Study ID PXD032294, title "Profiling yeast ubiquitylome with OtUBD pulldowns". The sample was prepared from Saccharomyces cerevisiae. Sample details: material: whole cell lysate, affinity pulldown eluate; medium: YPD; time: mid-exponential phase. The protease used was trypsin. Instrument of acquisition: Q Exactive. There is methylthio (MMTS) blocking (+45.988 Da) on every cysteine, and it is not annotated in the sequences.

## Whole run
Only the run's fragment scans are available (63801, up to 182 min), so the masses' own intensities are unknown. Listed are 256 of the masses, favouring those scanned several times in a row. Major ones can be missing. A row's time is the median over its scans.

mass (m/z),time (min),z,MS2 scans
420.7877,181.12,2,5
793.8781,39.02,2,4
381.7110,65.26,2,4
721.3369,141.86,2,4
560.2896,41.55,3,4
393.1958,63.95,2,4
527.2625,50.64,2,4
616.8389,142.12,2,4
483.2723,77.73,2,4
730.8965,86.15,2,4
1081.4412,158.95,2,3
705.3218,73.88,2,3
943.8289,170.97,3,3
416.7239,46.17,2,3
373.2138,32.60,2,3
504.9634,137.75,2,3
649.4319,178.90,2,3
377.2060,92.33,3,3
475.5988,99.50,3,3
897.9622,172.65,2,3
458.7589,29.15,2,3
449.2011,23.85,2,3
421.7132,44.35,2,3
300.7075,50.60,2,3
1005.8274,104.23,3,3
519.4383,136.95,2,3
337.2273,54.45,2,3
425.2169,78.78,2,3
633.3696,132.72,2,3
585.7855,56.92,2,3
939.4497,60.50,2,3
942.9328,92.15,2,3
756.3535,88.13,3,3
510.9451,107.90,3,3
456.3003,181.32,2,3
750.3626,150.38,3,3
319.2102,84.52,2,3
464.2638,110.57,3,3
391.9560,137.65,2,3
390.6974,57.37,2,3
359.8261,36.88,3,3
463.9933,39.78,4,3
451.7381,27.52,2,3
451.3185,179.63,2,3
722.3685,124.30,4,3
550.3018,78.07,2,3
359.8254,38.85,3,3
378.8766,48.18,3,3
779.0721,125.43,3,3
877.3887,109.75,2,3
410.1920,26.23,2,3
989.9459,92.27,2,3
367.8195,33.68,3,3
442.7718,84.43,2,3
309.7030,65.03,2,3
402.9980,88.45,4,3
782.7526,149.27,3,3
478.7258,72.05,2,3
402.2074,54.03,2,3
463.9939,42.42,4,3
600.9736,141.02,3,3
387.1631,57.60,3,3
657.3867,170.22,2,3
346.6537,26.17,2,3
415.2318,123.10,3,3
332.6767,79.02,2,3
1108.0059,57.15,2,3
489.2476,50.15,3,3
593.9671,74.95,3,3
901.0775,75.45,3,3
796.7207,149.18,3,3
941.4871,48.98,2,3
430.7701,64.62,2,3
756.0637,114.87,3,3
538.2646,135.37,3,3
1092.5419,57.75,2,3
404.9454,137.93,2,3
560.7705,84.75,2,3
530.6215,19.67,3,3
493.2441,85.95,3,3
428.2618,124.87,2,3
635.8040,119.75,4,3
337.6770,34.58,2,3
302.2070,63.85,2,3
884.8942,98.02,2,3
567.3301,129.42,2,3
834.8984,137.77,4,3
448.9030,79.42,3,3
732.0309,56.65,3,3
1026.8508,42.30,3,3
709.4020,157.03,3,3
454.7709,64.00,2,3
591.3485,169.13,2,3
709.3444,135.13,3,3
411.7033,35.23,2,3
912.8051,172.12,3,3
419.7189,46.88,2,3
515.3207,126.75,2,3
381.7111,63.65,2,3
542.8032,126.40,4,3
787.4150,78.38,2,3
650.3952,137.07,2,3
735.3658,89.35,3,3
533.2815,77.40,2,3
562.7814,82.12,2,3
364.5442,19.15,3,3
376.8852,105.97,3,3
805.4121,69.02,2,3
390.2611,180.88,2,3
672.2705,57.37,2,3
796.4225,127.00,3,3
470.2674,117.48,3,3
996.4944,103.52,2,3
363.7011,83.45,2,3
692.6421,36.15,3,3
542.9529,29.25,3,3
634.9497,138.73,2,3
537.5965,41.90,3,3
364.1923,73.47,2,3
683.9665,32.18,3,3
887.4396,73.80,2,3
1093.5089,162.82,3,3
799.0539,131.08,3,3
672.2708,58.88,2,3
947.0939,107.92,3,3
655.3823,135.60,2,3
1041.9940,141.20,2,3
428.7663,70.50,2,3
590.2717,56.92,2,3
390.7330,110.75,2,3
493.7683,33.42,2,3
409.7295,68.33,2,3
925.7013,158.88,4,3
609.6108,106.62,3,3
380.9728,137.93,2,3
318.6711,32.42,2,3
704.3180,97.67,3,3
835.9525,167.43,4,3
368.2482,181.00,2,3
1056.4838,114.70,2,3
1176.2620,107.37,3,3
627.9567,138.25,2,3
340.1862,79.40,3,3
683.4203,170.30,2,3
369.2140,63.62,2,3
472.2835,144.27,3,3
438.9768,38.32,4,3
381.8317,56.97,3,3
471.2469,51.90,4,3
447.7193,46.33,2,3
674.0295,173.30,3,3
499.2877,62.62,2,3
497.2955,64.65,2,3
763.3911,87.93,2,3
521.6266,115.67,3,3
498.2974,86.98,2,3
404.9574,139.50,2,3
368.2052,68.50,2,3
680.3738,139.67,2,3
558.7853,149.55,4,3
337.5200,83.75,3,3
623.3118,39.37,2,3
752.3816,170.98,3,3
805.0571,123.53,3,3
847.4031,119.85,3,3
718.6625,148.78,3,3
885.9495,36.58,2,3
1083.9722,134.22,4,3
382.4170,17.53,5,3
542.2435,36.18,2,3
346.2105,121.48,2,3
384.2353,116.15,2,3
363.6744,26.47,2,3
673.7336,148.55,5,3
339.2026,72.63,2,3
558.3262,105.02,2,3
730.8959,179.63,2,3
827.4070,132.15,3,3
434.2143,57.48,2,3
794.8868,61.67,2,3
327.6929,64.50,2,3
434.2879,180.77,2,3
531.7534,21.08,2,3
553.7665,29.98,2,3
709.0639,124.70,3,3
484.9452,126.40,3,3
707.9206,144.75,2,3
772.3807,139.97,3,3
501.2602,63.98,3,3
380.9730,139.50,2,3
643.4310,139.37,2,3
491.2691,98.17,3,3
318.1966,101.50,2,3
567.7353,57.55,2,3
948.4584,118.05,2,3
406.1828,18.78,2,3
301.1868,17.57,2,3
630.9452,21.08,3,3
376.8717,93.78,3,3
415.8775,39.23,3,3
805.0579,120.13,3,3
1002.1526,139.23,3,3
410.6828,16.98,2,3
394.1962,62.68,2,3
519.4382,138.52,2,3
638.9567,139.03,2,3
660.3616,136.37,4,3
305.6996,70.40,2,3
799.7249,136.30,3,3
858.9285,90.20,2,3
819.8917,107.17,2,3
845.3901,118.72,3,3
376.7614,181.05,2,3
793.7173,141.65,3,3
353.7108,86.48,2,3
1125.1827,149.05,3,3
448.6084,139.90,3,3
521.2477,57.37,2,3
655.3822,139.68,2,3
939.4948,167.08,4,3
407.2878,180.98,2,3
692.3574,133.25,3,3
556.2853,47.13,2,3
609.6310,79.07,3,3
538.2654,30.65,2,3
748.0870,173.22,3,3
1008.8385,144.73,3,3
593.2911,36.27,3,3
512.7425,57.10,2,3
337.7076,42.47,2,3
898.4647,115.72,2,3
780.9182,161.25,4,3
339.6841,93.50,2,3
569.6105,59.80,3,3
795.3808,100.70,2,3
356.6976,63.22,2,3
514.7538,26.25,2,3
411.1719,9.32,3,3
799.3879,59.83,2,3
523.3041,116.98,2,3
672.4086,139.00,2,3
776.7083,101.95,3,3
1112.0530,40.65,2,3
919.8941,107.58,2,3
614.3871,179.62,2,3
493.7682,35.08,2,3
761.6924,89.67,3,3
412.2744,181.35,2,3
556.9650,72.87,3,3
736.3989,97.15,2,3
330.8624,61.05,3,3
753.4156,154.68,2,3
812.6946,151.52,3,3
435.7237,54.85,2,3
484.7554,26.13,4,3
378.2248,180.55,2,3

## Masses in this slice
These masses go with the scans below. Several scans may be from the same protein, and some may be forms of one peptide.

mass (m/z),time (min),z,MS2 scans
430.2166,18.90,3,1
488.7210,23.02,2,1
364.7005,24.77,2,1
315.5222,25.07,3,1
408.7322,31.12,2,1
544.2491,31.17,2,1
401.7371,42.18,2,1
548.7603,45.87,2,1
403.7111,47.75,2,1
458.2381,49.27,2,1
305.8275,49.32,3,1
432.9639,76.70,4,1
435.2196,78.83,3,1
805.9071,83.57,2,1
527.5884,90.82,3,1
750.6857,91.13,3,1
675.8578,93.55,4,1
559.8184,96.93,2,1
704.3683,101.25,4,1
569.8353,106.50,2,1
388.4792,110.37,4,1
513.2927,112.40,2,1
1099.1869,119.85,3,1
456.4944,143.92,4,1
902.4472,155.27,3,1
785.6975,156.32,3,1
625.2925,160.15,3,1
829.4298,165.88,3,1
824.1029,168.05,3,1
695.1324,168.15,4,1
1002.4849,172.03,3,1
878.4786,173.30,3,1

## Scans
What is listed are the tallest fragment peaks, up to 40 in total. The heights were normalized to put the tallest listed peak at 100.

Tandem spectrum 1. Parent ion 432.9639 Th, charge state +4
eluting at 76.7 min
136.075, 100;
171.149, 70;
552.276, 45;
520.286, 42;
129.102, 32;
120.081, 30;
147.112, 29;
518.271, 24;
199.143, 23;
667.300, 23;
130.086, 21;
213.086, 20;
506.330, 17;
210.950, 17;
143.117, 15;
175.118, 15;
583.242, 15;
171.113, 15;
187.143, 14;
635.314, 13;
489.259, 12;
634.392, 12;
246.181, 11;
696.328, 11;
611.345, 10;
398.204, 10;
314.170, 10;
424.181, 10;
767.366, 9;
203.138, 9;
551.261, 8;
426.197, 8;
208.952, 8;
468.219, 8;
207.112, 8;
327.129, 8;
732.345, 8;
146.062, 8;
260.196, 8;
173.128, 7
Peaks accounted for: {"Imm-Y": 136.075, "y1-H2O": 129.102, "y1": 147.112, "y1-NH3": 130.086, "y9^2": 489.259, "y2": 246.181, "y5": 611.345, "a5": 398.204, "b5": 426.197, "b4": 327.129}
ID: GGPDVYYAASHVEHVK
Assignment confidence: strong, 90%
Not ruled out: n/a

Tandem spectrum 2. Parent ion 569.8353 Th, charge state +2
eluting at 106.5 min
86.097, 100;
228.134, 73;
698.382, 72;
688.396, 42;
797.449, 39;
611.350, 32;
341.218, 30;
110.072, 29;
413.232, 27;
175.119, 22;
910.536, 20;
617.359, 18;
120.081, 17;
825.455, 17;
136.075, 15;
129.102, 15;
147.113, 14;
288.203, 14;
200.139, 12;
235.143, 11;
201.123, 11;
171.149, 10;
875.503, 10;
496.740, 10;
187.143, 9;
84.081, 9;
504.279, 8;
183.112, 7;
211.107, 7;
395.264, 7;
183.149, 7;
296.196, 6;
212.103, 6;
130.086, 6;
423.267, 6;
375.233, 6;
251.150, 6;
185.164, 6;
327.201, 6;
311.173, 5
Peaks accounted for: {"Imm-L/I": 86.097, "y6": 688.396, "Imm-H": 110.072, "y7^2": 413.232, "y1": 175.119, "y5": 617.359, "y7": 825.455, "y2": 288.203, "b2": 201.123, "y4": 504.279, "b2-H2O": 183.112, "b3-H2O": 296.196, "y3": 375.233, "internal LH": 251.150}
ID: LSLHALESLR
Assignment confidence: very strong, 99%
Not ruled out: n/a
Probable co-eluting peptide: INLVSPPELR (2+), giving b2 228.134, b3 341.218, y5 611.350, y6 698.382, y7 797.449, y8 910.536

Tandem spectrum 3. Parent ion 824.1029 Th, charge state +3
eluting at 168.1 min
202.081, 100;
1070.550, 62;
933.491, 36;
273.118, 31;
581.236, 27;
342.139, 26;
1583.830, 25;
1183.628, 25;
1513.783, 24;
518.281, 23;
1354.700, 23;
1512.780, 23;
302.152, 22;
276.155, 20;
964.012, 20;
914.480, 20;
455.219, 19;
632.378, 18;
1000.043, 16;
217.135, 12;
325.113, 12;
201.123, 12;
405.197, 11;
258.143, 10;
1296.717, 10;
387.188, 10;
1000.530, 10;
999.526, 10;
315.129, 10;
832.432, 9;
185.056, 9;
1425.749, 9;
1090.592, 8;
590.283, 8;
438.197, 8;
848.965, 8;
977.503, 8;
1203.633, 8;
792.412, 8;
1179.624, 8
Peaks accounted for: {"b2": 202.081, "y9": 1070.550, "y8": 933.491, "b3": 273.118, "b4-H2O": 342.139, "y14": 1583.830, "y10": 1183.628, "y13 13C": 1513.783, "y4": 518.281, "y13": 1512.780, "internal AVM": 302.152, "y2": 276.155, "y17^2": 964.012, "y16^2": 914.480, "b5-H2O": 455.219, "internal SL": 201.123, "y3": 405.197, "y2-H2O": 258.143, "y11": 1296.717, "y3-H2O": 387.188, "y18^2": 999.526, "y7": 832.432, "b2-NH3": 185.056, "y12": 1425.749, "y20-H2O^2": 1090.592, "y15^2": 848.965, "y14^2": 792.412}
ID: SNASLAVMLASEILHTSNILEEK
Assignment confidence: very strong, 99%
Not ruled out: n/a

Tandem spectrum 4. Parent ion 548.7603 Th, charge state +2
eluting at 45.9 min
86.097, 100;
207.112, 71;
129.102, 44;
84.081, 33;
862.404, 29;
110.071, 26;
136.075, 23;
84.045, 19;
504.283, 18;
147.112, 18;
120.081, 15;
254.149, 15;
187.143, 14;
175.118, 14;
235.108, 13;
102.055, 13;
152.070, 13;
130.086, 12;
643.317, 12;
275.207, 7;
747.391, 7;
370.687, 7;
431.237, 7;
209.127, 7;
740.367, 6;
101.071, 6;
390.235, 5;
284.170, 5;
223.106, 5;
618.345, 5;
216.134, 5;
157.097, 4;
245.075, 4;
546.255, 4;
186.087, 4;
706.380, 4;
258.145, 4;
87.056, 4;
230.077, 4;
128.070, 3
Peaks accounted for: {"Imm-L/I": 86.097, "a2": 207.112, "y1-H2O": 129.102, "Imm-K-NH3": 84.081, "Imm-E-H2O": 84.045, "y1": 147.112, "Imm-F": 120.081, "b2": 235.108, "Imm-E": 102.055, "y1-NH3": 130.086, "y2": 275.207, "y6": 747.391, "y3": 390.235, "y5": 618.345, "internal DE": 245.075}
ID: SFDEDIDKK
Assignment confidence: very strong, 99%
Not ruled out: n/a

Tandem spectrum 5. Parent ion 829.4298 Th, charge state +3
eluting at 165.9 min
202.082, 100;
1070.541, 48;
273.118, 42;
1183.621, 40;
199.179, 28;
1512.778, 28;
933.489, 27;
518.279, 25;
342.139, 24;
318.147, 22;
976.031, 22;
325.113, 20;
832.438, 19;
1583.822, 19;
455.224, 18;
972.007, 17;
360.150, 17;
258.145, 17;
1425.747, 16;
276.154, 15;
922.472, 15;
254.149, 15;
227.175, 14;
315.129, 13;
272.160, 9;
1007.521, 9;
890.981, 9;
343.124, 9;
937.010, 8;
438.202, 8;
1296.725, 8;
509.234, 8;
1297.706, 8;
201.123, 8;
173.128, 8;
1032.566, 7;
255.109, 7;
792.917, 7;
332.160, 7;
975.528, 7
Against scan 3, the neutral mass is about 15.98 Da heavier. The peaks in common include scan 3's y4, y7, y8, y9, y10, y12, y13 and y14. Moved by the same mass, divided by the ion's charge: that scan's y16^2 to 922.472, y17^2 to 972.007, y18^2 to 1007.521.
Peaks accounted for: {"b2": 202.082, "y9": 1070.541, "b3": 273.118, "y10": 1183.621, "internal IL-CO": 199.179, "y13": 1512.778, "y8": 933.489, "y4": 518.279, "b4-H2O": 342.139, "internal AVM(ox)": 318.147, "y7": 832.438, "y14": 1583.822, "b5-H2O": 455.224, "y17^2": 972.007, "b4": 360.150, "y2-H2O": 258.145, "y12": 1425.747, "y2": 276.154, "y16^2": 922.472, "internal ASL-H2O": 254.149, "internal IL": 227.175, "internal ASL": 272.160, "y18^2": 1007.521, "b4-NH3": 343.124, "internal SL": 201.123, "internal SL-CO": 173.128, "b3-H2O": 255.109, "internal M(ox)LA": 332.160, "y18-CH4SO^2": 975.528}
ID: SNASLAVM(ox)LASEILHTSNILEEK
Assignment confidence: very strong, 99%
Not ruled out: n/a

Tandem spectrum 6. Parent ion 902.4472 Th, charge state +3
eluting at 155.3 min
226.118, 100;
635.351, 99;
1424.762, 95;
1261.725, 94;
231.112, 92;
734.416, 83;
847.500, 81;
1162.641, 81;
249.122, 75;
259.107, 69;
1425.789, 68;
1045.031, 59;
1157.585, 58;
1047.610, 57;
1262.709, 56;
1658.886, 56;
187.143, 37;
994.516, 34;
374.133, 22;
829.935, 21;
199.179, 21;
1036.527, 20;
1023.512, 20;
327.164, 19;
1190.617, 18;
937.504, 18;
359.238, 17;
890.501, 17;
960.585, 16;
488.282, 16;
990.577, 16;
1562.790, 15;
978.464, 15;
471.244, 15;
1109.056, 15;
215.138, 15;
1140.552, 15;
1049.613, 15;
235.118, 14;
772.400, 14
Peaks accounted for: {"internal PQ": 226.118, "y5": 635.351, "y12": 1424.762, "y11": 1261.725, "y6": 734.416, "y7": 847.500, "y10": 1162.641, "a2": 249.122, "b2-H2O": 259.107, "y18^2": 1045.031, "y20^2": 1157.585, "y9": 1047.610, "y14": 1658.886, "y17^2": 994.516, "b3-H2O": 374.133, "y14^2": 829.935, "y18-NH3^2": 1036.527, "internal PQT": 327.164, "y3": 359.238, "y8": 960.585, "y4": 488.282, "y19^2": 1109.056, "internal PH": 235.118, "y13-H2O^2": 772.400}
ID: EFDPQTTNNPHYVDSILVFEALR
Assignment confidence: very strong, 99%
Not ruled out: n/a

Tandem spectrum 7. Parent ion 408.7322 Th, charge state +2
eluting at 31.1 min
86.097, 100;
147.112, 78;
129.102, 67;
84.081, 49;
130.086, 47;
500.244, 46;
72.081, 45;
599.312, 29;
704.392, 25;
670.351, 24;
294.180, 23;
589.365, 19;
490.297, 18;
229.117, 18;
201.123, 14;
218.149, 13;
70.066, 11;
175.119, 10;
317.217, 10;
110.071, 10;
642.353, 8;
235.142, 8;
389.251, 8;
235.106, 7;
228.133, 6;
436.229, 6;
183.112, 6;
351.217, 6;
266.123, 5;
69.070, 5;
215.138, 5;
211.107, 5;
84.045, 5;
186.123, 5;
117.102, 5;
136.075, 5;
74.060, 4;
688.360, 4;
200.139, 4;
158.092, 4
Peaks accounted for: {"Imm-L/I": 86.097, "y1": 147.112, "y1-H2O": 129.102, "Imm-K-NH3": 84.081, "y1-NH3": 130.086, "b4": 500.244, "Imm-V": 72.081, "b5": 599.312, "b6": 670.351, "internal LD": 229.117, "y2-NH3": 201.123, "y2": 218.149, "y3": 317.217, "a6": 642.353, "y6^2": 351.217, "y2-H2O": 200.139}
ID: DRLDVAK
Assignment confidence: strong, 95%
Not ruled out: n/a

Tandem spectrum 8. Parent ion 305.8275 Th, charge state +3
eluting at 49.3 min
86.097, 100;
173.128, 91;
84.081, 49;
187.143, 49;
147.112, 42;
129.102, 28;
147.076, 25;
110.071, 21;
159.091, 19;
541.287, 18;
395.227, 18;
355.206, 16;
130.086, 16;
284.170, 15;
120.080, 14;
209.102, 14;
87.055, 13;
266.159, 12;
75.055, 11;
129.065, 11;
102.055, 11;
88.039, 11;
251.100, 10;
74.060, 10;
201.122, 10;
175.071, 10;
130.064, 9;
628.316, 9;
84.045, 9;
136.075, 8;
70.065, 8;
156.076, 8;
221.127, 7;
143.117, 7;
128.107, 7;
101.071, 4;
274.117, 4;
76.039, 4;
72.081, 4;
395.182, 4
Peaks accounted for: {"Imm-L/I": 86.097, "a2": 173.128, "Imm-K-NH3": 84.081, "y1": 147.112, "y1-H2O": 129.102, "internal SS-CO": 147.076, "Imm-H": 110.071, "Imm-W": 159.091, "y4": 541.287, "y3": 355.206, "y1-NH3": 130.086, "y2": 284.170, "internal AH": 209.102, "y2-H2O": 266.159, "y1^2": 74.060, "b2": 201.122, "internal SS": 175.071, "y5": 628.316, "internal SW": 274.117, "internal WAH": 395.182}
ID: SLSSWAHK
Assignment confidence: very strong, 99%
Not ruled out: n/a

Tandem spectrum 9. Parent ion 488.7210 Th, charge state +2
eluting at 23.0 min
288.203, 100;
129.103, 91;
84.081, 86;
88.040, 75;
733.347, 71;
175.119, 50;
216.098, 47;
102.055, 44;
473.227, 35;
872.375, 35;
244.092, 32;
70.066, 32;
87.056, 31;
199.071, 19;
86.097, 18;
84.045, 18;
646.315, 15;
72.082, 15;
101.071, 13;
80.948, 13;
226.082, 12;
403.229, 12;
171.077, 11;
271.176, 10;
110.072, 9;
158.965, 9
Peaks accounted for: {"y2": 288.203, "Imm-D": 88.040, "y6": 733.347, "y1": 175.119, "a2": 216.098, "Imm-E": 102.055, "b2": 244.092, "a1": 87.056, "Imm-L/I": 86.097, "Imm-E-H2O": 84.045, "y5": 646.315, "b2-H2O": 226.082, "y3": 403.229, "y2-NH3": 271.176}
ID: NESNEDIR
Assignment confidence: very strong, 99%
Not ruled out: n/a

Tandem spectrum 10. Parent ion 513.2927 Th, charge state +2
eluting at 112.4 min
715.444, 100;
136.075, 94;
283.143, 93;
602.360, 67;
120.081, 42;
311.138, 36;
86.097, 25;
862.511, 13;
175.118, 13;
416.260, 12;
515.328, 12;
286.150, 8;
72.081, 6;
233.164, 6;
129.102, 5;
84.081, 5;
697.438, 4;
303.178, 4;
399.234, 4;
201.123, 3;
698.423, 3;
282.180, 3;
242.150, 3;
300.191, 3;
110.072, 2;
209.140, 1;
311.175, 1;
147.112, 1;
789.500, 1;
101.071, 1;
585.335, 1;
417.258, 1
Peaks accounted for: {"y6": 715.444, "Imm-Y": 136.075, "a2": 283.143, "y5": 602.360, "Imm-F": 120.081, "b2": 311.138, "Imm-L/I": 86.097, "y7": 862.511, "y1": 175.118, "y3": 416.260, "y4": 515.328, "y2-NH3": 286.150, "Imm-V": 72.081, "y6-H2O": 697.438, "y2": 303.178, "y3-NH3": 399.234, "internal LS": 201.123, "y6-NH3": 698.423, "internal LSV-H2O": 282.180, "internal IQ": 242.150, "internal LSV": 300.191, "Imm-Q": 101.071, "y5-NH3": 585.335}
ID: YFLSVIQR
Assignment confidence: very strong, 99%
Not ruled out: n/a

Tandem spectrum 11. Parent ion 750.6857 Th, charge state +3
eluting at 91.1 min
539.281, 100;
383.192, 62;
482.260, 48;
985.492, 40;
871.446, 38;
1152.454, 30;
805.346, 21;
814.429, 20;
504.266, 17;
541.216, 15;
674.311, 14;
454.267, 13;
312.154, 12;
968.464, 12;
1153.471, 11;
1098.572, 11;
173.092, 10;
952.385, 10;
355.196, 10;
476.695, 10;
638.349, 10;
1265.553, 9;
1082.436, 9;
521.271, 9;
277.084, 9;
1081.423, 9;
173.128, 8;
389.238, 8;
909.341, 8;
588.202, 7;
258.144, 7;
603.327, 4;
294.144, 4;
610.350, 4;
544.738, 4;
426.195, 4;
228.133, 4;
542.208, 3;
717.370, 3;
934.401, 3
Peaks accounted for: {"internal PNVDL": 539.281, "y9": 985.492, "y8": 871.446, "b10": 1152.454, "b7": 805.346, "y7": 814.429, "y4": 504.266, "b9^2": 541.216, "b6": 674.311, "y9-NH3": 968.464, "y10": 1098.572, "b2": 173.092, "b8": 952.385, "b8^2": 476.695, "b11": 1265.553, "b9 13C": 1082.436, "internal M(ox)E": 277.084, "b9": 1081.423, "y3": 389.238, "y2-H2O": 258.144, "y5": 603.327, "internal PNVD": 426.195, "internal LN": 228.133, "y6": 717.370}
ID: TASREEMM(ox)EALNGPNVDLEK
Assignment confidence: strong, 95%
Not ruled out: n/a

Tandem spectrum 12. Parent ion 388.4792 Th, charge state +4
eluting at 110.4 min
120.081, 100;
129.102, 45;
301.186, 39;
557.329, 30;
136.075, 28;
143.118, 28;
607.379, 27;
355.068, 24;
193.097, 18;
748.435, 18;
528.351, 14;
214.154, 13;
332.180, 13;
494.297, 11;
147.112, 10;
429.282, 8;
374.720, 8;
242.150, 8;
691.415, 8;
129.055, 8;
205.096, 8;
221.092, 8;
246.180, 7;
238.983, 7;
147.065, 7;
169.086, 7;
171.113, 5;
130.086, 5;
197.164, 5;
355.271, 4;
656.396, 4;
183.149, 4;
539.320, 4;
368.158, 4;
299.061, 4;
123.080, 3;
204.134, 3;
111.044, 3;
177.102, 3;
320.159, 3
Peaks accounted for: {"Imm-F": 120.081, "y1-H2O": 129.102, "y3": 301.186, "b5": 557.329, "Imm-Y": 136.075, "internal GY-CO": 193.097, "y7": 748.435, "y5": 528.351, "y1": 147.112, "y4": 429.282, "y7^2": 374.720, "y6": 691.415, "internal FG": 205.096, "internal GY": 221.092, "y1-NH3": 130.086, "b3": 355.271, "b6": 656.396, "b5-H2O": 539.320, "internal FGY": 368.158, "y2": 204.134, "internal FG-CO": 177.102, "internal GYV": 320.159}
ID: KLLSDVFGYVKPGK
Assignment confidence: very strong, 99%
Not ruled out: n/a

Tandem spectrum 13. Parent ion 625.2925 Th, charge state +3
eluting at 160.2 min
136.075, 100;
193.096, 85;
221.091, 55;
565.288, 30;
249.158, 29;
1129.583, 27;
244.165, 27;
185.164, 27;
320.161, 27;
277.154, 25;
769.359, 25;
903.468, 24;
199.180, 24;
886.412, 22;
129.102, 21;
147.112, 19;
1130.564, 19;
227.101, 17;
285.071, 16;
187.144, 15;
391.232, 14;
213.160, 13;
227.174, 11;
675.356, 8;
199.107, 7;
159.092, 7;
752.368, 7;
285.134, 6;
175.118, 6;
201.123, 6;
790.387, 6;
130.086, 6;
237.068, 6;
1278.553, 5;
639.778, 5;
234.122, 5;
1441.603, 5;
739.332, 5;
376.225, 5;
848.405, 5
Peaks accounted for: {"Imm-Y": 136.075, "a2": 193.096, "b2": 221.091, "y9^2": 565.288, "internal IY-CO": 249.158, "y9": 1129.583, "y2": 244.165, "internal VI-CO": 185.164, "b3": 320.161, "internal IY": 277.154, "y12-NH3^2": 769.359, "y7": 903.468, "y1-H2O": 129.102, "y1": 147.112, "internal PE": 227.101, "y3": 391.232, "internal VI": 213.160, "y5": 675.356, "internal PE-CO": 199.107, "internal FH": 285.134, "y6": 790.387, "y1-NH3": 130.086, "y10": 1278.553, "y10^2": 639.778, "y11": 1441.603, "internal YVI": 376.225}
ID: GYVIYCPELDFHFPK
Assignment confidence: very strong, 99%
Not ruled out: n/a

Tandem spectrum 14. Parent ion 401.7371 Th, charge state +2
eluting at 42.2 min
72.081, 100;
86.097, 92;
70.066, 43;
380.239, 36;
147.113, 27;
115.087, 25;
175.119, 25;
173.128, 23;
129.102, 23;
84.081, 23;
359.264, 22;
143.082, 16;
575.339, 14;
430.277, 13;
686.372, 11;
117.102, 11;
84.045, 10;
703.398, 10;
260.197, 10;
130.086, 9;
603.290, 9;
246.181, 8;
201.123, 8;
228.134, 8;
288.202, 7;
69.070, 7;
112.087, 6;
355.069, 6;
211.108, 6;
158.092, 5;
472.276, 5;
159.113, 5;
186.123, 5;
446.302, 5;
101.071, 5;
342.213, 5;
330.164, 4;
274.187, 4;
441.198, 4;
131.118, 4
Peaks accounted for: {"Imm-V": 72.081, "Imm-L/I": 86.097, "y1": 147.113, "internal SL-CO": 173.128, "y1-H2O": 129.102, "Imm-K-NH3": 84.081, "y3": 359.264, "y5": 575.339, "y6-NH3": 686.372, "Imm-E-H2O": 84.045, "y6": 703.398, "y1-NH3": 130.086, "y2": 246.181, "internal SL": 201.123, "b2": 228.134, "b2-NH3": 211.108, "Imm-Q": 101.071, "internal ESL": 330.164}
ID: VQESLVK
Assignment confidence: very strong, 98%
Not ruled out: n/a

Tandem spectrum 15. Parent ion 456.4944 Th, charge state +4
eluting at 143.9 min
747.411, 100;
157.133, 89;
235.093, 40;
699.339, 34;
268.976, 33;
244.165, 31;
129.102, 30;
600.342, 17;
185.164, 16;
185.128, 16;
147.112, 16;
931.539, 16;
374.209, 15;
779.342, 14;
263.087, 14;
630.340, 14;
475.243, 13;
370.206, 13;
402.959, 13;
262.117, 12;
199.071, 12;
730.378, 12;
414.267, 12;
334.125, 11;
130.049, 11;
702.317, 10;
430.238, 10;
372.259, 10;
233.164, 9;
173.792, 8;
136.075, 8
Peaks accounted for: {"y6": 747.411, "y2": 244.165, "y1-H2O": 129.102, "y5": 600.342, "y1": 147.112, "y8": 931.539, "y6^2": 374.209, "b7": 779.342, "b6": 630.340, "y6-NH3": 730.378, "b4": 414.267, "internal CIA": 334.125, "y3": 372.259}
ID: KTALSECIAIFNNKPK
Assignment confidence: very strong, 99%
Not ruled out: n/a

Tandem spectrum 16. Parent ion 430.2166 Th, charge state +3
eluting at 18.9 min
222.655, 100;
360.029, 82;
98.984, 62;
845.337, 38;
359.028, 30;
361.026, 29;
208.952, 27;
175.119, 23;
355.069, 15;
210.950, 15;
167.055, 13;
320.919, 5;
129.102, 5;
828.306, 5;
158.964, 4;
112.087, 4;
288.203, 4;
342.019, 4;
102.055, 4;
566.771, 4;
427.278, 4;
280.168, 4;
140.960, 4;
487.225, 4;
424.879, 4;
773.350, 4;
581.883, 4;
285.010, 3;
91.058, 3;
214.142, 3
Peaks accounted for: {"y3^2": 222.655, "b7": 845.337, "y1": 175.119, "b7-NH3": 828.306, "Imm-R-NH3": 112.087, "Imm-E": 102.055, "y9^2": 566.771, "y3-NH3": 427.278, "y4^2": 280.168, "b4": 487.225, "y3-NH3^2": 214.142}
ID: RNESNEDIRR
Assignment confidence: very strong, 99%
Not ruled out: n/a

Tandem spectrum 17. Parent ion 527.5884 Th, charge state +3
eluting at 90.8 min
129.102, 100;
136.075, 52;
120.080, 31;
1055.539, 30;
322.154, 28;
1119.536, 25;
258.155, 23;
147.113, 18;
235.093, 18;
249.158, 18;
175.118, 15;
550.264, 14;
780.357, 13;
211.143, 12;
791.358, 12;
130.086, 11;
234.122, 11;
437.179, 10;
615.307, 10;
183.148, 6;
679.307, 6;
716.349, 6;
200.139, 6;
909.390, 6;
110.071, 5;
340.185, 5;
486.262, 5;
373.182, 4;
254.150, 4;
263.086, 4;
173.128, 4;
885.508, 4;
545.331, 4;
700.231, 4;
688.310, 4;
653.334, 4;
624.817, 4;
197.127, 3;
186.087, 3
Peaks accounted for: {"y9-CH4SO": 1055.539, "y2": 322.154, "y9": 1119.536, "y2-CH4SO": 258.155, "a2": 235.093, "y1": 175.118, "y4": 550.264, "y6": 780.357, "y3": 437.179, "y10-H2O^2": 615.307, "y5": 679.307, "y7": 909.390, "internal PLE": 340.185, "y3-CH4SO": 373.182, "b2": 263.086}
ID: ICAKPLETELDM(ox)R
Assignment confidence: very strong, 99%
Not ruled out: n/a

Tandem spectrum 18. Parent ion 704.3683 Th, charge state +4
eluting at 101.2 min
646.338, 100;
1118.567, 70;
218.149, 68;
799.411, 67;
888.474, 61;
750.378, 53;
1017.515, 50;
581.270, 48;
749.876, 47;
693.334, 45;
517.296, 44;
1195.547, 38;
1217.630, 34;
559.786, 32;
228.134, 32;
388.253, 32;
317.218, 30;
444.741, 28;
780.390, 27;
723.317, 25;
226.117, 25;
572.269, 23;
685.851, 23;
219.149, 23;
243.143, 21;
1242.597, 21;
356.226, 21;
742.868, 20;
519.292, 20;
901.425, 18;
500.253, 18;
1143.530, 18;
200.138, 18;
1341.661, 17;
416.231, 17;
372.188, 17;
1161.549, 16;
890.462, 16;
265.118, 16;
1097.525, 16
Peaks accounted for: {"y6": 646.338, "y9": 1118.567, "y2": 218.149, "b14^2": 799.411, "y7": 888.474, "b13^2 13C": 750.378, "y8": 1017.515, "b13^2": 749.876, "b12^2": 693.334, "y5": 517.296, "y10": 1217.630, "y9^2": 559.786, "b2": 228.134, "y4": 388.253, "y3": 317.218, "y7^2": 444.741, "b10^2": 572.269, "internal NK": 243.143, "b3": 356.226, "b4": 519.292, "b13^3": 500.253, "b10": 1143.530, "a2": 200.138, "internal EK(gg)": 372.188, "b16-H2O^2": 890.462}
ID: INKYESSPSHIELVVTEK(gg)EEAVAK
Assignment confidence: strong, 90%
Not ruled out: n/a

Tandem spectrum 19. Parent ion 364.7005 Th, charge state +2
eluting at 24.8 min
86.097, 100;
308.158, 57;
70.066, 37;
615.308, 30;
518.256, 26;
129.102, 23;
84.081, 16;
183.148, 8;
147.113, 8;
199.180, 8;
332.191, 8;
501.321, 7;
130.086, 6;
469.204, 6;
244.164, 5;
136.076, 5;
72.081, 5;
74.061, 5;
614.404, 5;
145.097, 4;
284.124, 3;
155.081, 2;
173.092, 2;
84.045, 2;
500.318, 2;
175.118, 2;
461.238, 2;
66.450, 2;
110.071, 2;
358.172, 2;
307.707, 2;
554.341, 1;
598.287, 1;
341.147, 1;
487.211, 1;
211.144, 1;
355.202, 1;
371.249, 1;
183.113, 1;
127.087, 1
Peaks accounted for: {"Imm-L/I": 86.097, "y6^2": 308.158, "Imm-P": 70.066, "y6": 615.308, "y5": 518.256, "y1-H2O": 129.102, "Imm-K-NH3": 84.081, "a2": 183.148, "y1": 147.113, "y3": 332.191, "y1-NH3": 130.086, "internal PGEGQ": 469.204, "internal PGE": 284.124, "internal PG": 155.081, "Imm-E-H2O": 84.045, "y4": 461.238, "y6-NH3": 598.287, "internal PGEG": 341.147, "b2": 211.144, "internal PG-CO": 127.087}
ID: LPGEGQK
Assignment confidence: very strong, 99%
Not ruled out: n/a

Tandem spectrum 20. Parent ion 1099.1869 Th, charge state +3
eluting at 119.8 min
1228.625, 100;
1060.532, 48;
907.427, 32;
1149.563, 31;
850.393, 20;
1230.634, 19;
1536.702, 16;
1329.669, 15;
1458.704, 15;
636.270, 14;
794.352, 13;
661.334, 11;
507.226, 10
Peaks accounted for: {"y11": 1228.625, "y9": 1060.532, "b8": 907.427, "b10": 1149.563, "y7": 850.393, "y12": 1329.669, "y13": 1458.704, "y5": 636.270, "b7": 794.352, "y4": 507.226}
ID: NHQQQSAIELSEASENAETPAPLTLENMDK
Assignment confidence: strong, 90%
Not ruled out: n/a

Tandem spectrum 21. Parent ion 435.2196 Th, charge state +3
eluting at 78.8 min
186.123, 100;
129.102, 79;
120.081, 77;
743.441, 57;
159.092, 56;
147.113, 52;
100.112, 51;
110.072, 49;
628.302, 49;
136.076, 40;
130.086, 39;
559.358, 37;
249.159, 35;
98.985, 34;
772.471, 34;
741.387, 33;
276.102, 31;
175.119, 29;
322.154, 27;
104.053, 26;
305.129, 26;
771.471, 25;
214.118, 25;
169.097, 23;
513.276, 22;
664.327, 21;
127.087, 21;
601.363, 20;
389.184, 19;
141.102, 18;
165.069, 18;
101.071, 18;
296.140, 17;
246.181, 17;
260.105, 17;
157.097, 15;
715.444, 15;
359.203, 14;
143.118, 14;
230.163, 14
Peaks accounted for: {"a2": 186.123, "y1-H2O": 129.102, "Imm-W": 159.092, "y1": 147.113, "Imm-H": 110.072, "y6": 628.302, "Imm-Y": 136.076, "y1-NH3": 130.086, "y7": 741.387, "b2": 214.118, "y5": 513.276}
ID: NVWYIDGAHTK
Assignment confidence: very strong, 99%
Not ruled out: n/a

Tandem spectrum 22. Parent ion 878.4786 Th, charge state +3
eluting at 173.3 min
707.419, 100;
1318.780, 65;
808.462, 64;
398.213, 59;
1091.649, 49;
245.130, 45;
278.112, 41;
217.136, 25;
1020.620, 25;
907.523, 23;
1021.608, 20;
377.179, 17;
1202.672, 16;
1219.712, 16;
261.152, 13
Peaks accounted for: {"y6": 707.419, "y12": 1318.780, "y7": 808.462, "y3": 398.213, "y10": 1091.649, "b2": 245.130, "internal YN": 278.112, "a2": 217.136, "y9": 1020.620, "y8": 907.523, "internal YNV": 377.179, "y11-NH3": 1202.672, "y11": 1219.712, "y2": 261.152}
ID: LMYNVSPFTYVVQALVTPLVHNK
Assignment confidence: strong, 90%
Not ruled out: n/a

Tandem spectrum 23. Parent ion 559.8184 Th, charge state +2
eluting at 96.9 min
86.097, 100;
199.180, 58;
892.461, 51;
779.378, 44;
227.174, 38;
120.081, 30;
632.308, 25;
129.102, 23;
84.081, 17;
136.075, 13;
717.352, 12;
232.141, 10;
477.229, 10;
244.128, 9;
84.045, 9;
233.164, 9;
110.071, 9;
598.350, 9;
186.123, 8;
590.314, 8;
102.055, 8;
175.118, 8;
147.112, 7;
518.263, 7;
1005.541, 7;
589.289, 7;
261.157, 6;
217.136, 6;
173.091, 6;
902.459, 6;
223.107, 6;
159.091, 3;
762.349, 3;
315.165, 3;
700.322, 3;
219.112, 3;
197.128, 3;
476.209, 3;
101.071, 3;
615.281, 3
Peaks accounted for: {"Imm-L/I": 86.097, "a2": 199.180, "y7": 892.461, "y6": 779.378, "b2": 227.174, "Imm-F": 120.081, "y5": 632.308, "Imm-Q-NH3": 84.045, "internal LF-CO": 233.164, "y1": 175.118, "y4": 518.263, "y8": 1005.541, "internal LF": 261.157, "y6-NH3": 762.349, "Imm-Q": 101.071, "y5-NH3": 615.281}
ID: ILLFNQQSR
Assignment confidence: very strong, 99%
Not ruled out: n/a

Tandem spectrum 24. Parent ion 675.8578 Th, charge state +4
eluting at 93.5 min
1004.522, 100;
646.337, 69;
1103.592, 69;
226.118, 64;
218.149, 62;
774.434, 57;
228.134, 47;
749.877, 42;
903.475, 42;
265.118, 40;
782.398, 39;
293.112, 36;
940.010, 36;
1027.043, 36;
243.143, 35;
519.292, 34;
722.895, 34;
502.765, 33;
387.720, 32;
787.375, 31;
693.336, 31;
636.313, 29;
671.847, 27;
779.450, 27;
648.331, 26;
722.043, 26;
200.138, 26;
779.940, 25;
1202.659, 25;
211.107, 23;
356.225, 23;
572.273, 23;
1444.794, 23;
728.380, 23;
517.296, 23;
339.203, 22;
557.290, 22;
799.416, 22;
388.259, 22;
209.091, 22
Relative to scan 18, the neutral mass is about 114.04 Da lighter. Recurring here: that scan's b10^2, b12^2, b13^2, b14^2, y2, y4, y5 and y6. Moved by the same mass, divided by the ion's charge: scan 18's y7 to 774.434, y7^2 to 387.720, y8 to 903.475, y9 to 1004.522, y9^2 to 502.765.
Peaks accounted for: {"y9": 1004.522, "y6": 646.337, "y10": 1103.592, "y2": 218.149, "y7": 774.434, "b2": 228.134, "b13^2": 749.877, "y8": 903.475, "internal YE-CO": 265.118, "y21^3": 782.398, "internal YE": 293.112, "y17^2": 940.010, "y19^2": 1027.043, "internal NK": 243.143, "b4": 519.292, "y13^2": 722.895, "y9^2": 502.765, "y7^2": 387.720, "b12^2": 693.336, "b5": 648.331, "a2": 200.138, "y11": 1202.659, "b2-NH3": 211.107, "b3": 356.225, "b10^2": 572.273, "y13": 1444.794, "y5": 517.296, "b3-NH3": 339.203, "b14^2": 799.416, "y4": 388.259}
ID: INKYESSPSHIELVVTEKEEAVAK
Assignment confidence: very strong, 99%
Not ruled out: n/a

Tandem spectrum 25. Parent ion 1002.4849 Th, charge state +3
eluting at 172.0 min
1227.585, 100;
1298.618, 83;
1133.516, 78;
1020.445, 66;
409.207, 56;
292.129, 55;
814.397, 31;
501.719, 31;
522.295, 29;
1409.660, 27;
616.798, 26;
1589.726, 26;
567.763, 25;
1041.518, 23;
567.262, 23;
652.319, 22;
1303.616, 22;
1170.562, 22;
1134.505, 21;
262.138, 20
Peaks accounted for: {"y10": 1227.585, "y11": 1298.618, "b11": 1133.516, "b10": 1020.445, "y3": 409.207, "internal YQ": 292.129, "y6": 814.397, "y4": 522.295, "y12-NH3": 1409.660, "y13": 1589.726, "y8": 1041.518, "b13": 1303.616, "y9": 1170.562, "y2": 262.138}
ID: TATNM(ox)VNNSAIVAIYQAGENIYELFDK
Assignment confidence: strong, 90%
Not ruled out: n/a

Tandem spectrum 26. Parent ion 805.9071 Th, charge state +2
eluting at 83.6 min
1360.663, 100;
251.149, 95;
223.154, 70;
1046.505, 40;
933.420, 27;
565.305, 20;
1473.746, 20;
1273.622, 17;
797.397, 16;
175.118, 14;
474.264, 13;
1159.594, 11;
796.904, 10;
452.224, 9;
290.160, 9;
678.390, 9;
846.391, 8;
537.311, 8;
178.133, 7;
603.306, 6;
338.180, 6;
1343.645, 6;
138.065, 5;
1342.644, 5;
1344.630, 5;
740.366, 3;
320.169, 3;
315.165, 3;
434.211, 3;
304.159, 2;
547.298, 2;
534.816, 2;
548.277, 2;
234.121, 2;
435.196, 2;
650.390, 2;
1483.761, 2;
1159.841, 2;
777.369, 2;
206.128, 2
Peaks accounted for: {"y12": 1360.663, "b2": 251.149, "a2": 223.154, "y9": 1046.505, "y8": 933.420, "b5": 565.305, "y13": 1473.746, "y11": 1273.622, "prec-NH3^2": 797.397, "y1": 175.118, "y4": 474.264, "y10": 1159.594, "prec-H2O^2": 796.904, "b4": 452.224, "b6": 678.390, "y7": 846.391, "a5": 537.311, "y5": 603.306, "b3": 338.180, "y12-NH3": 1343.645, "y12-H2O": 1342.644, "b3-H2O": 320.169, "internal LSN": 315.165, "b4-H2O": 434.211, "y2": 304.159, "b5-H2O": 547.298, "b5-NH3": 548.277, "b4-NH3": 435.196, "a6": 650.390}
ID: HLSNILSNEEGIER
Assignment confidence: very strong, 99%
Not ruled out: n/a

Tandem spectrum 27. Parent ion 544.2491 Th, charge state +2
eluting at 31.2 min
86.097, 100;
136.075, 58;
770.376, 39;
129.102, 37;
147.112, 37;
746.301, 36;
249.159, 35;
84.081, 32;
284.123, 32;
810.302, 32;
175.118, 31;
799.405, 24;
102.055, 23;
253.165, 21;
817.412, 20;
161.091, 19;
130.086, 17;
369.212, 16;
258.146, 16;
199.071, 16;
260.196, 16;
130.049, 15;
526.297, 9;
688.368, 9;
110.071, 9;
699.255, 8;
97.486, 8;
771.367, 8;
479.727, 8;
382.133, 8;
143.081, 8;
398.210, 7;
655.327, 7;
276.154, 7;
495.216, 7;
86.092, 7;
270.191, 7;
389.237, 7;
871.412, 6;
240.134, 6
Peaks accounted for: {"Imm-L/I": 86.097, "y1-H2O": 129.102, "y1": 147.112, "Imm-K-NH3": 84.081, "a1": 102.055, "y1-NH3": 130.086, "y2-H2O": 258.146, "b2-H2O": 199.071, "b1": 130.049, "y4": 526.297, "Imm-H": 110.071, "b6": 699.255, "y8^2": 479.727, "internal DEH": 382.133, "y2": 276.154, "internal DEHI": 495.216, "y3": 389.237, "y7": 871.412}
ID: (ac)-SSTDEHIEK
Assignment confidence: very strong, 99%
Not ruled out: n/a

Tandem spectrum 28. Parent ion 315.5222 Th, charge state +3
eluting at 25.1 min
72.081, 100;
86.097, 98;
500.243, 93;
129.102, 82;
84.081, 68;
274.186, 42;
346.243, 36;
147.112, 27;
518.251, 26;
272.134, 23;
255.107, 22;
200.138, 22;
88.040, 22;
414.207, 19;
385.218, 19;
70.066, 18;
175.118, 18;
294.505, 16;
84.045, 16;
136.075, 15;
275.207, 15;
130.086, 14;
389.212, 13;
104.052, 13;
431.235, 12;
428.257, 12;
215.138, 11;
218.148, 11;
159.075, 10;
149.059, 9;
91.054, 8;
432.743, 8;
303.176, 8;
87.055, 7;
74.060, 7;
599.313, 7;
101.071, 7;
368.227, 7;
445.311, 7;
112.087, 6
Compared with scan 7, this peptide measures about 128.09 Da heavier. Recurring here: scan 7's b4, b5 and y1. Shifted by that mass: that scan's y2 to 346.243 (y3 here), y3 to 445.311 (y4 here).
Peaks accounted for: {"Imm-V": 72.081, "Imm-L/I": 86.097, "b4": 500.243, "y1-H2O": 129.102, "Imm-K-NH3": 84.081, "y3": 346.243, "y1": 147.112, "b2": 272.134, "b2-NH3": 255.107, "internal AK": 200.138, "a1": 88.040, "b3": 385.218, "y2": 275.207, "y1-NH3": 130.086, "y1^2": 74.060, "b5": 599.313, "y4": 445.311, "Imm-R-NH3": 112.087}
ID: DRLDVAKK
Assignment confidence: very strong, 99%
Not ruled out: n/a

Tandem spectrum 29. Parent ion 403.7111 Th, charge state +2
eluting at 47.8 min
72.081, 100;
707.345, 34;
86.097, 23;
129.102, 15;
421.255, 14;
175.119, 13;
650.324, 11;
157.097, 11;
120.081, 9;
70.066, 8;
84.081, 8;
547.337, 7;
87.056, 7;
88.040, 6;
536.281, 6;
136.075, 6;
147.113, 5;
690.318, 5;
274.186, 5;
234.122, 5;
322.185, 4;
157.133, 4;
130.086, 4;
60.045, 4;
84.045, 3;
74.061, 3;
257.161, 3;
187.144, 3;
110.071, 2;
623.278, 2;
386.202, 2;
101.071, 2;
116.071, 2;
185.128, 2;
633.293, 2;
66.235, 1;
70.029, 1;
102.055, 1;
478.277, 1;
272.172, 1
Peaks accounted for: {"Imm-V": 72.081, "y6": 707.345, "a2": 129.102, "y3": 421.255, "y1": 175.119, "y5": 650.324, "b2": 157.097, "Imm-F": 120.081, "Imm-N": 87.056, "Imm-D": 88.040, "y4": 536.281, "y6-NH3": 690.318, "y2": 274.186, "y2-NH3": 257.161, "y5-NH3": 633.293}
ID: VGNDFVR
Assignment confidence: very strong, 99%
Not ruled out: n/a

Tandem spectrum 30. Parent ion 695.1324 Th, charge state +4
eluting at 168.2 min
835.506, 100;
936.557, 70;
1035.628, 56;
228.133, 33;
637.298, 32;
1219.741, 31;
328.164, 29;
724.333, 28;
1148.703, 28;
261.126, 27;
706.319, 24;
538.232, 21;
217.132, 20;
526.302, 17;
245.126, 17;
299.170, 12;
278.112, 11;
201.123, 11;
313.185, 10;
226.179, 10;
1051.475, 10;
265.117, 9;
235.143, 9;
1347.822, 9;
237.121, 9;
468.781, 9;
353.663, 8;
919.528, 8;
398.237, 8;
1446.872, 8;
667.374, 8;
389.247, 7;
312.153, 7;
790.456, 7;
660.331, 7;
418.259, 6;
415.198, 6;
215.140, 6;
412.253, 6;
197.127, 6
Peaks accounted for: {"y7": 835.506, "y8": 936.557, "y9": 1035.628, "internal VQ": 228.133, "b5": 637.298, "y11": 1219.741, "b6": 724.333, "y10": 1148.703, "b2": 261.126, "b6-H2O": 706.319, "b4": 538.232, "internal PF-CO": 217.132, "y4": 526.302, "internal PF": 245.126, "internal VQA": 299.170, "internal YN": 278.112, "internal VT": 201.123, "y5^2": 313.185, "b9-H2O": 1051.475, "internal TY": 265.117, "y12": 1347.822, "internal TY-CO": 237.121, "y8^2": 468.781, "y8-NH3": 919.528, "internal VVQA": 398.237, "y13": 1446.872, "y3": 389.247, "b6-CH4SO": 660.331, "y7^2": 418.259, "internal VQAL": 412.253, "b2-CH4SO": 197.127}
ID: LM(ox)YNVSPFTYVVQALVTPLVHNKK
Assignment confidence: very strong, 99%
Not ruled out: n/a

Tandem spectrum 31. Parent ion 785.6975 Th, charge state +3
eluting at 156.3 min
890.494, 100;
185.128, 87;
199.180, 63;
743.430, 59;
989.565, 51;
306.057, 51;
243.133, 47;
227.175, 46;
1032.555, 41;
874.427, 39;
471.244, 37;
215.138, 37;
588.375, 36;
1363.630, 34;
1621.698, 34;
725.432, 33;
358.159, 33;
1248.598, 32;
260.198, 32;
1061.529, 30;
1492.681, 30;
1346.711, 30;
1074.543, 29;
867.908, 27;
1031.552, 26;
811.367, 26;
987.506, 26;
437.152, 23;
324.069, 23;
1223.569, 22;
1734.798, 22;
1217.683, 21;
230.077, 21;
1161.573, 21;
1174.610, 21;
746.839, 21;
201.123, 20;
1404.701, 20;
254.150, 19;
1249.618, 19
Peaks accounted for: {"b2": 185.128, "internal SSC-H2O": 306.057, "y8": 874.427, "y6": 588.375, "y13": 1363.630, "y15": 1621.698, "y7": 725.432, "y12": 1248.598, "y2": 260.198, "y14": 1492.681, "y10": 1074.543, "y16^2": 867.908, "y15^2": 811.367, "y9": 987.506, "internal LSSC": 437.152, "internal SSC": 324.069, "y16": 1734.798, "y11": 1161.573, "y14^2": 746.839, "b3-H2O": 254.150}
ID: ALSSCILEEDSSSLCHGASLLK
Assignment confidence: very strong, 99%
Not ruled out: n/a

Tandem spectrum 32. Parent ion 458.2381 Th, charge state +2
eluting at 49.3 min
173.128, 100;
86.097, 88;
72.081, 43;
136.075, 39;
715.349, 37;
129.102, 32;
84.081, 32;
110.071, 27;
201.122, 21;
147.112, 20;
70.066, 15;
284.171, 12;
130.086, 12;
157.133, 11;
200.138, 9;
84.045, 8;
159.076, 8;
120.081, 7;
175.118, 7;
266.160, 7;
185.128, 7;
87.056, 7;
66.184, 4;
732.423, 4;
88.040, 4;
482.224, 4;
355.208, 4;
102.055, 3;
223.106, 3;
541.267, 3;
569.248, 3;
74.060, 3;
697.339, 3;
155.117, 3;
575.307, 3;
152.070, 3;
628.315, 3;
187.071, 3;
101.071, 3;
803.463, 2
Same neutral mass as scan 8, in a different charge state and at about the same time. Recurring here: that scan's b2, y1, y2, y3 and y5.
Peaks accounted for: {"a2": 173.128, "Imm-L/I": 86.097, "y6": 715.349, "y1-H2O": 129.102, "Imm-K-NH3": 84.081, "Imm-H": 110.071, "b2": 201.122, "y1": 147.112, "y2": 284.171, "y1-NH3": 130.086, "y2-H2O": 266.160, "y3": 355.208, "y6-H2O": 697.339, "y5": 628.315}
ID: SLSSWAHK
Assignment confidence: very strong, 99%
Not ruled out: n/a

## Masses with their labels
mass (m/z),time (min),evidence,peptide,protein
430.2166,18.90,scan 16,RNESNEDIRR,SEC7
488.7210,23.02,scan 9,NESNEDIR,SEC7
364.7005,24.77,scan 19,LPGEGQK,SEC7
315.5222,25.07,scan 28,DRLDVAKK,PDR12
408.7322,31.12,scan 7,DRLDVAK,PDR12
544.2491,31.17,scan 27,(ac)-SSTDEHIEK,PDR12
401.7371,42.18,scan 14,VQESLVK,MET7
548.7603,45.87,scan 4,SFDEDIDKK,HAT1
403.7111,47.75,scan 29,VGNDFVR,PDR12 (or a close relative)
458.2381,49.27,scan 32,SLSSWAHK,SEC7
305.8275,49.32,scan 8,SLSSWAHK,SEC7
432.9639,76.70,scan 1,GGPDVYYAASHVEHVK,SEC7
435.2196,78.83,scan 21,NVWYIDGAHTK,MET7
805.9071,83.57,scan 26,HLSNILSNEEGIER,PDR12
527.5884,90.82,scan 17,ICAKPLETELDM(ox)R,SEC7
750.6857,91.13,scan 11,TASREEMM(ox)EALNGPNVDLEK,PDR12
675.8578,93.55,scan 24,INKYESSPSHIELVVTEKEEAVAK,RPL17A (or a close relative)
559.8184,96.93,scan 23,ILLFNQQSR,MET7
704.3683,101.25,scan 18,INKYESSPSHIELVVTEK(gg)EEAVAK,RPL17A (or a close relative)
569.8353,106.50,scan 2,LSLHALESLR,SEC7
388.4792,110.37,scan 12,KLLSDVFGYVKPGK,PDR12
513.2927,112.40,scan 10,YFLSVIQR,SEC7
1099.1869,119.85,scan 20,NHQQQSAIELSEASENAETPAPLTLENMDK,SEC7
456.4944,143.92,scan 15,KTALSECIAIFNNKPK,SEC7
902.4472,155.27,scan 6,EFDPQTTNNPHYVDSILVFEALR,SEC7
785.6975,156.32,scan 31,ALSSCILEEDSSSLCHGASLLK,SEC7
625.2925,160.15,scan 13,GYVIYCPELDFHFPK,PDR12
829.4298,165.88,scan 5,SNASLAVM(ox)LASEILHTSNILEEK,MET7
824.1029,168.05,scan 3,SNASLAVMLASEILHTSNILEEK,MET7
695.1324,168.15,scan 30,LM(ox)YNVSPFTYVVQALVTPLVHNKK,PDR12
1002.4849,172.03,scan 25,TATNM(ox)VNNSAIVAIYQAGENIYELFDK,PDR12
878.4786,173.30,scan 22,LMYNVSPFTYVVQALVTPLVHNK,PDR12

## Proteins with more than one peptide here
- Scans 1, 2, 6, 8, 9, 10, 15, 16, 17, 19, 20, 31 and 32: 12 peptides of ADP-ribosylation factor guanine nucleotide-exchange factor SEC7 (SEC7, P11075). These scans cover residues 259-281, 369-390, 442-471, 510-522, 632-639, 746-753, 828-843, 920-926, 1071-1086, 1488-1497 and 1801-1810 of its 2009 residues.
- Scans 3, 5, 14, 21 and 23: 4 peptides of Folylpolyglutamate synthase (MET7, Q08645). These scans cover residues 335-357, 391-401, 423-431 and 485-491 of its 548 residues.
- Scans 7, 11, 12, 13, 22, 25, 26, 27, 28, 29 and 30: 11 peptides of ATP-dependent permease PDR12 (PDR12, Q02785). These scans cover residues 2-10, 50-63, 224-238, 288-294, 340-366, 465-472, 815-834, 859-872 and 1353-1376 of its 1511 residues. 1 of the peptides could also come from a close relative.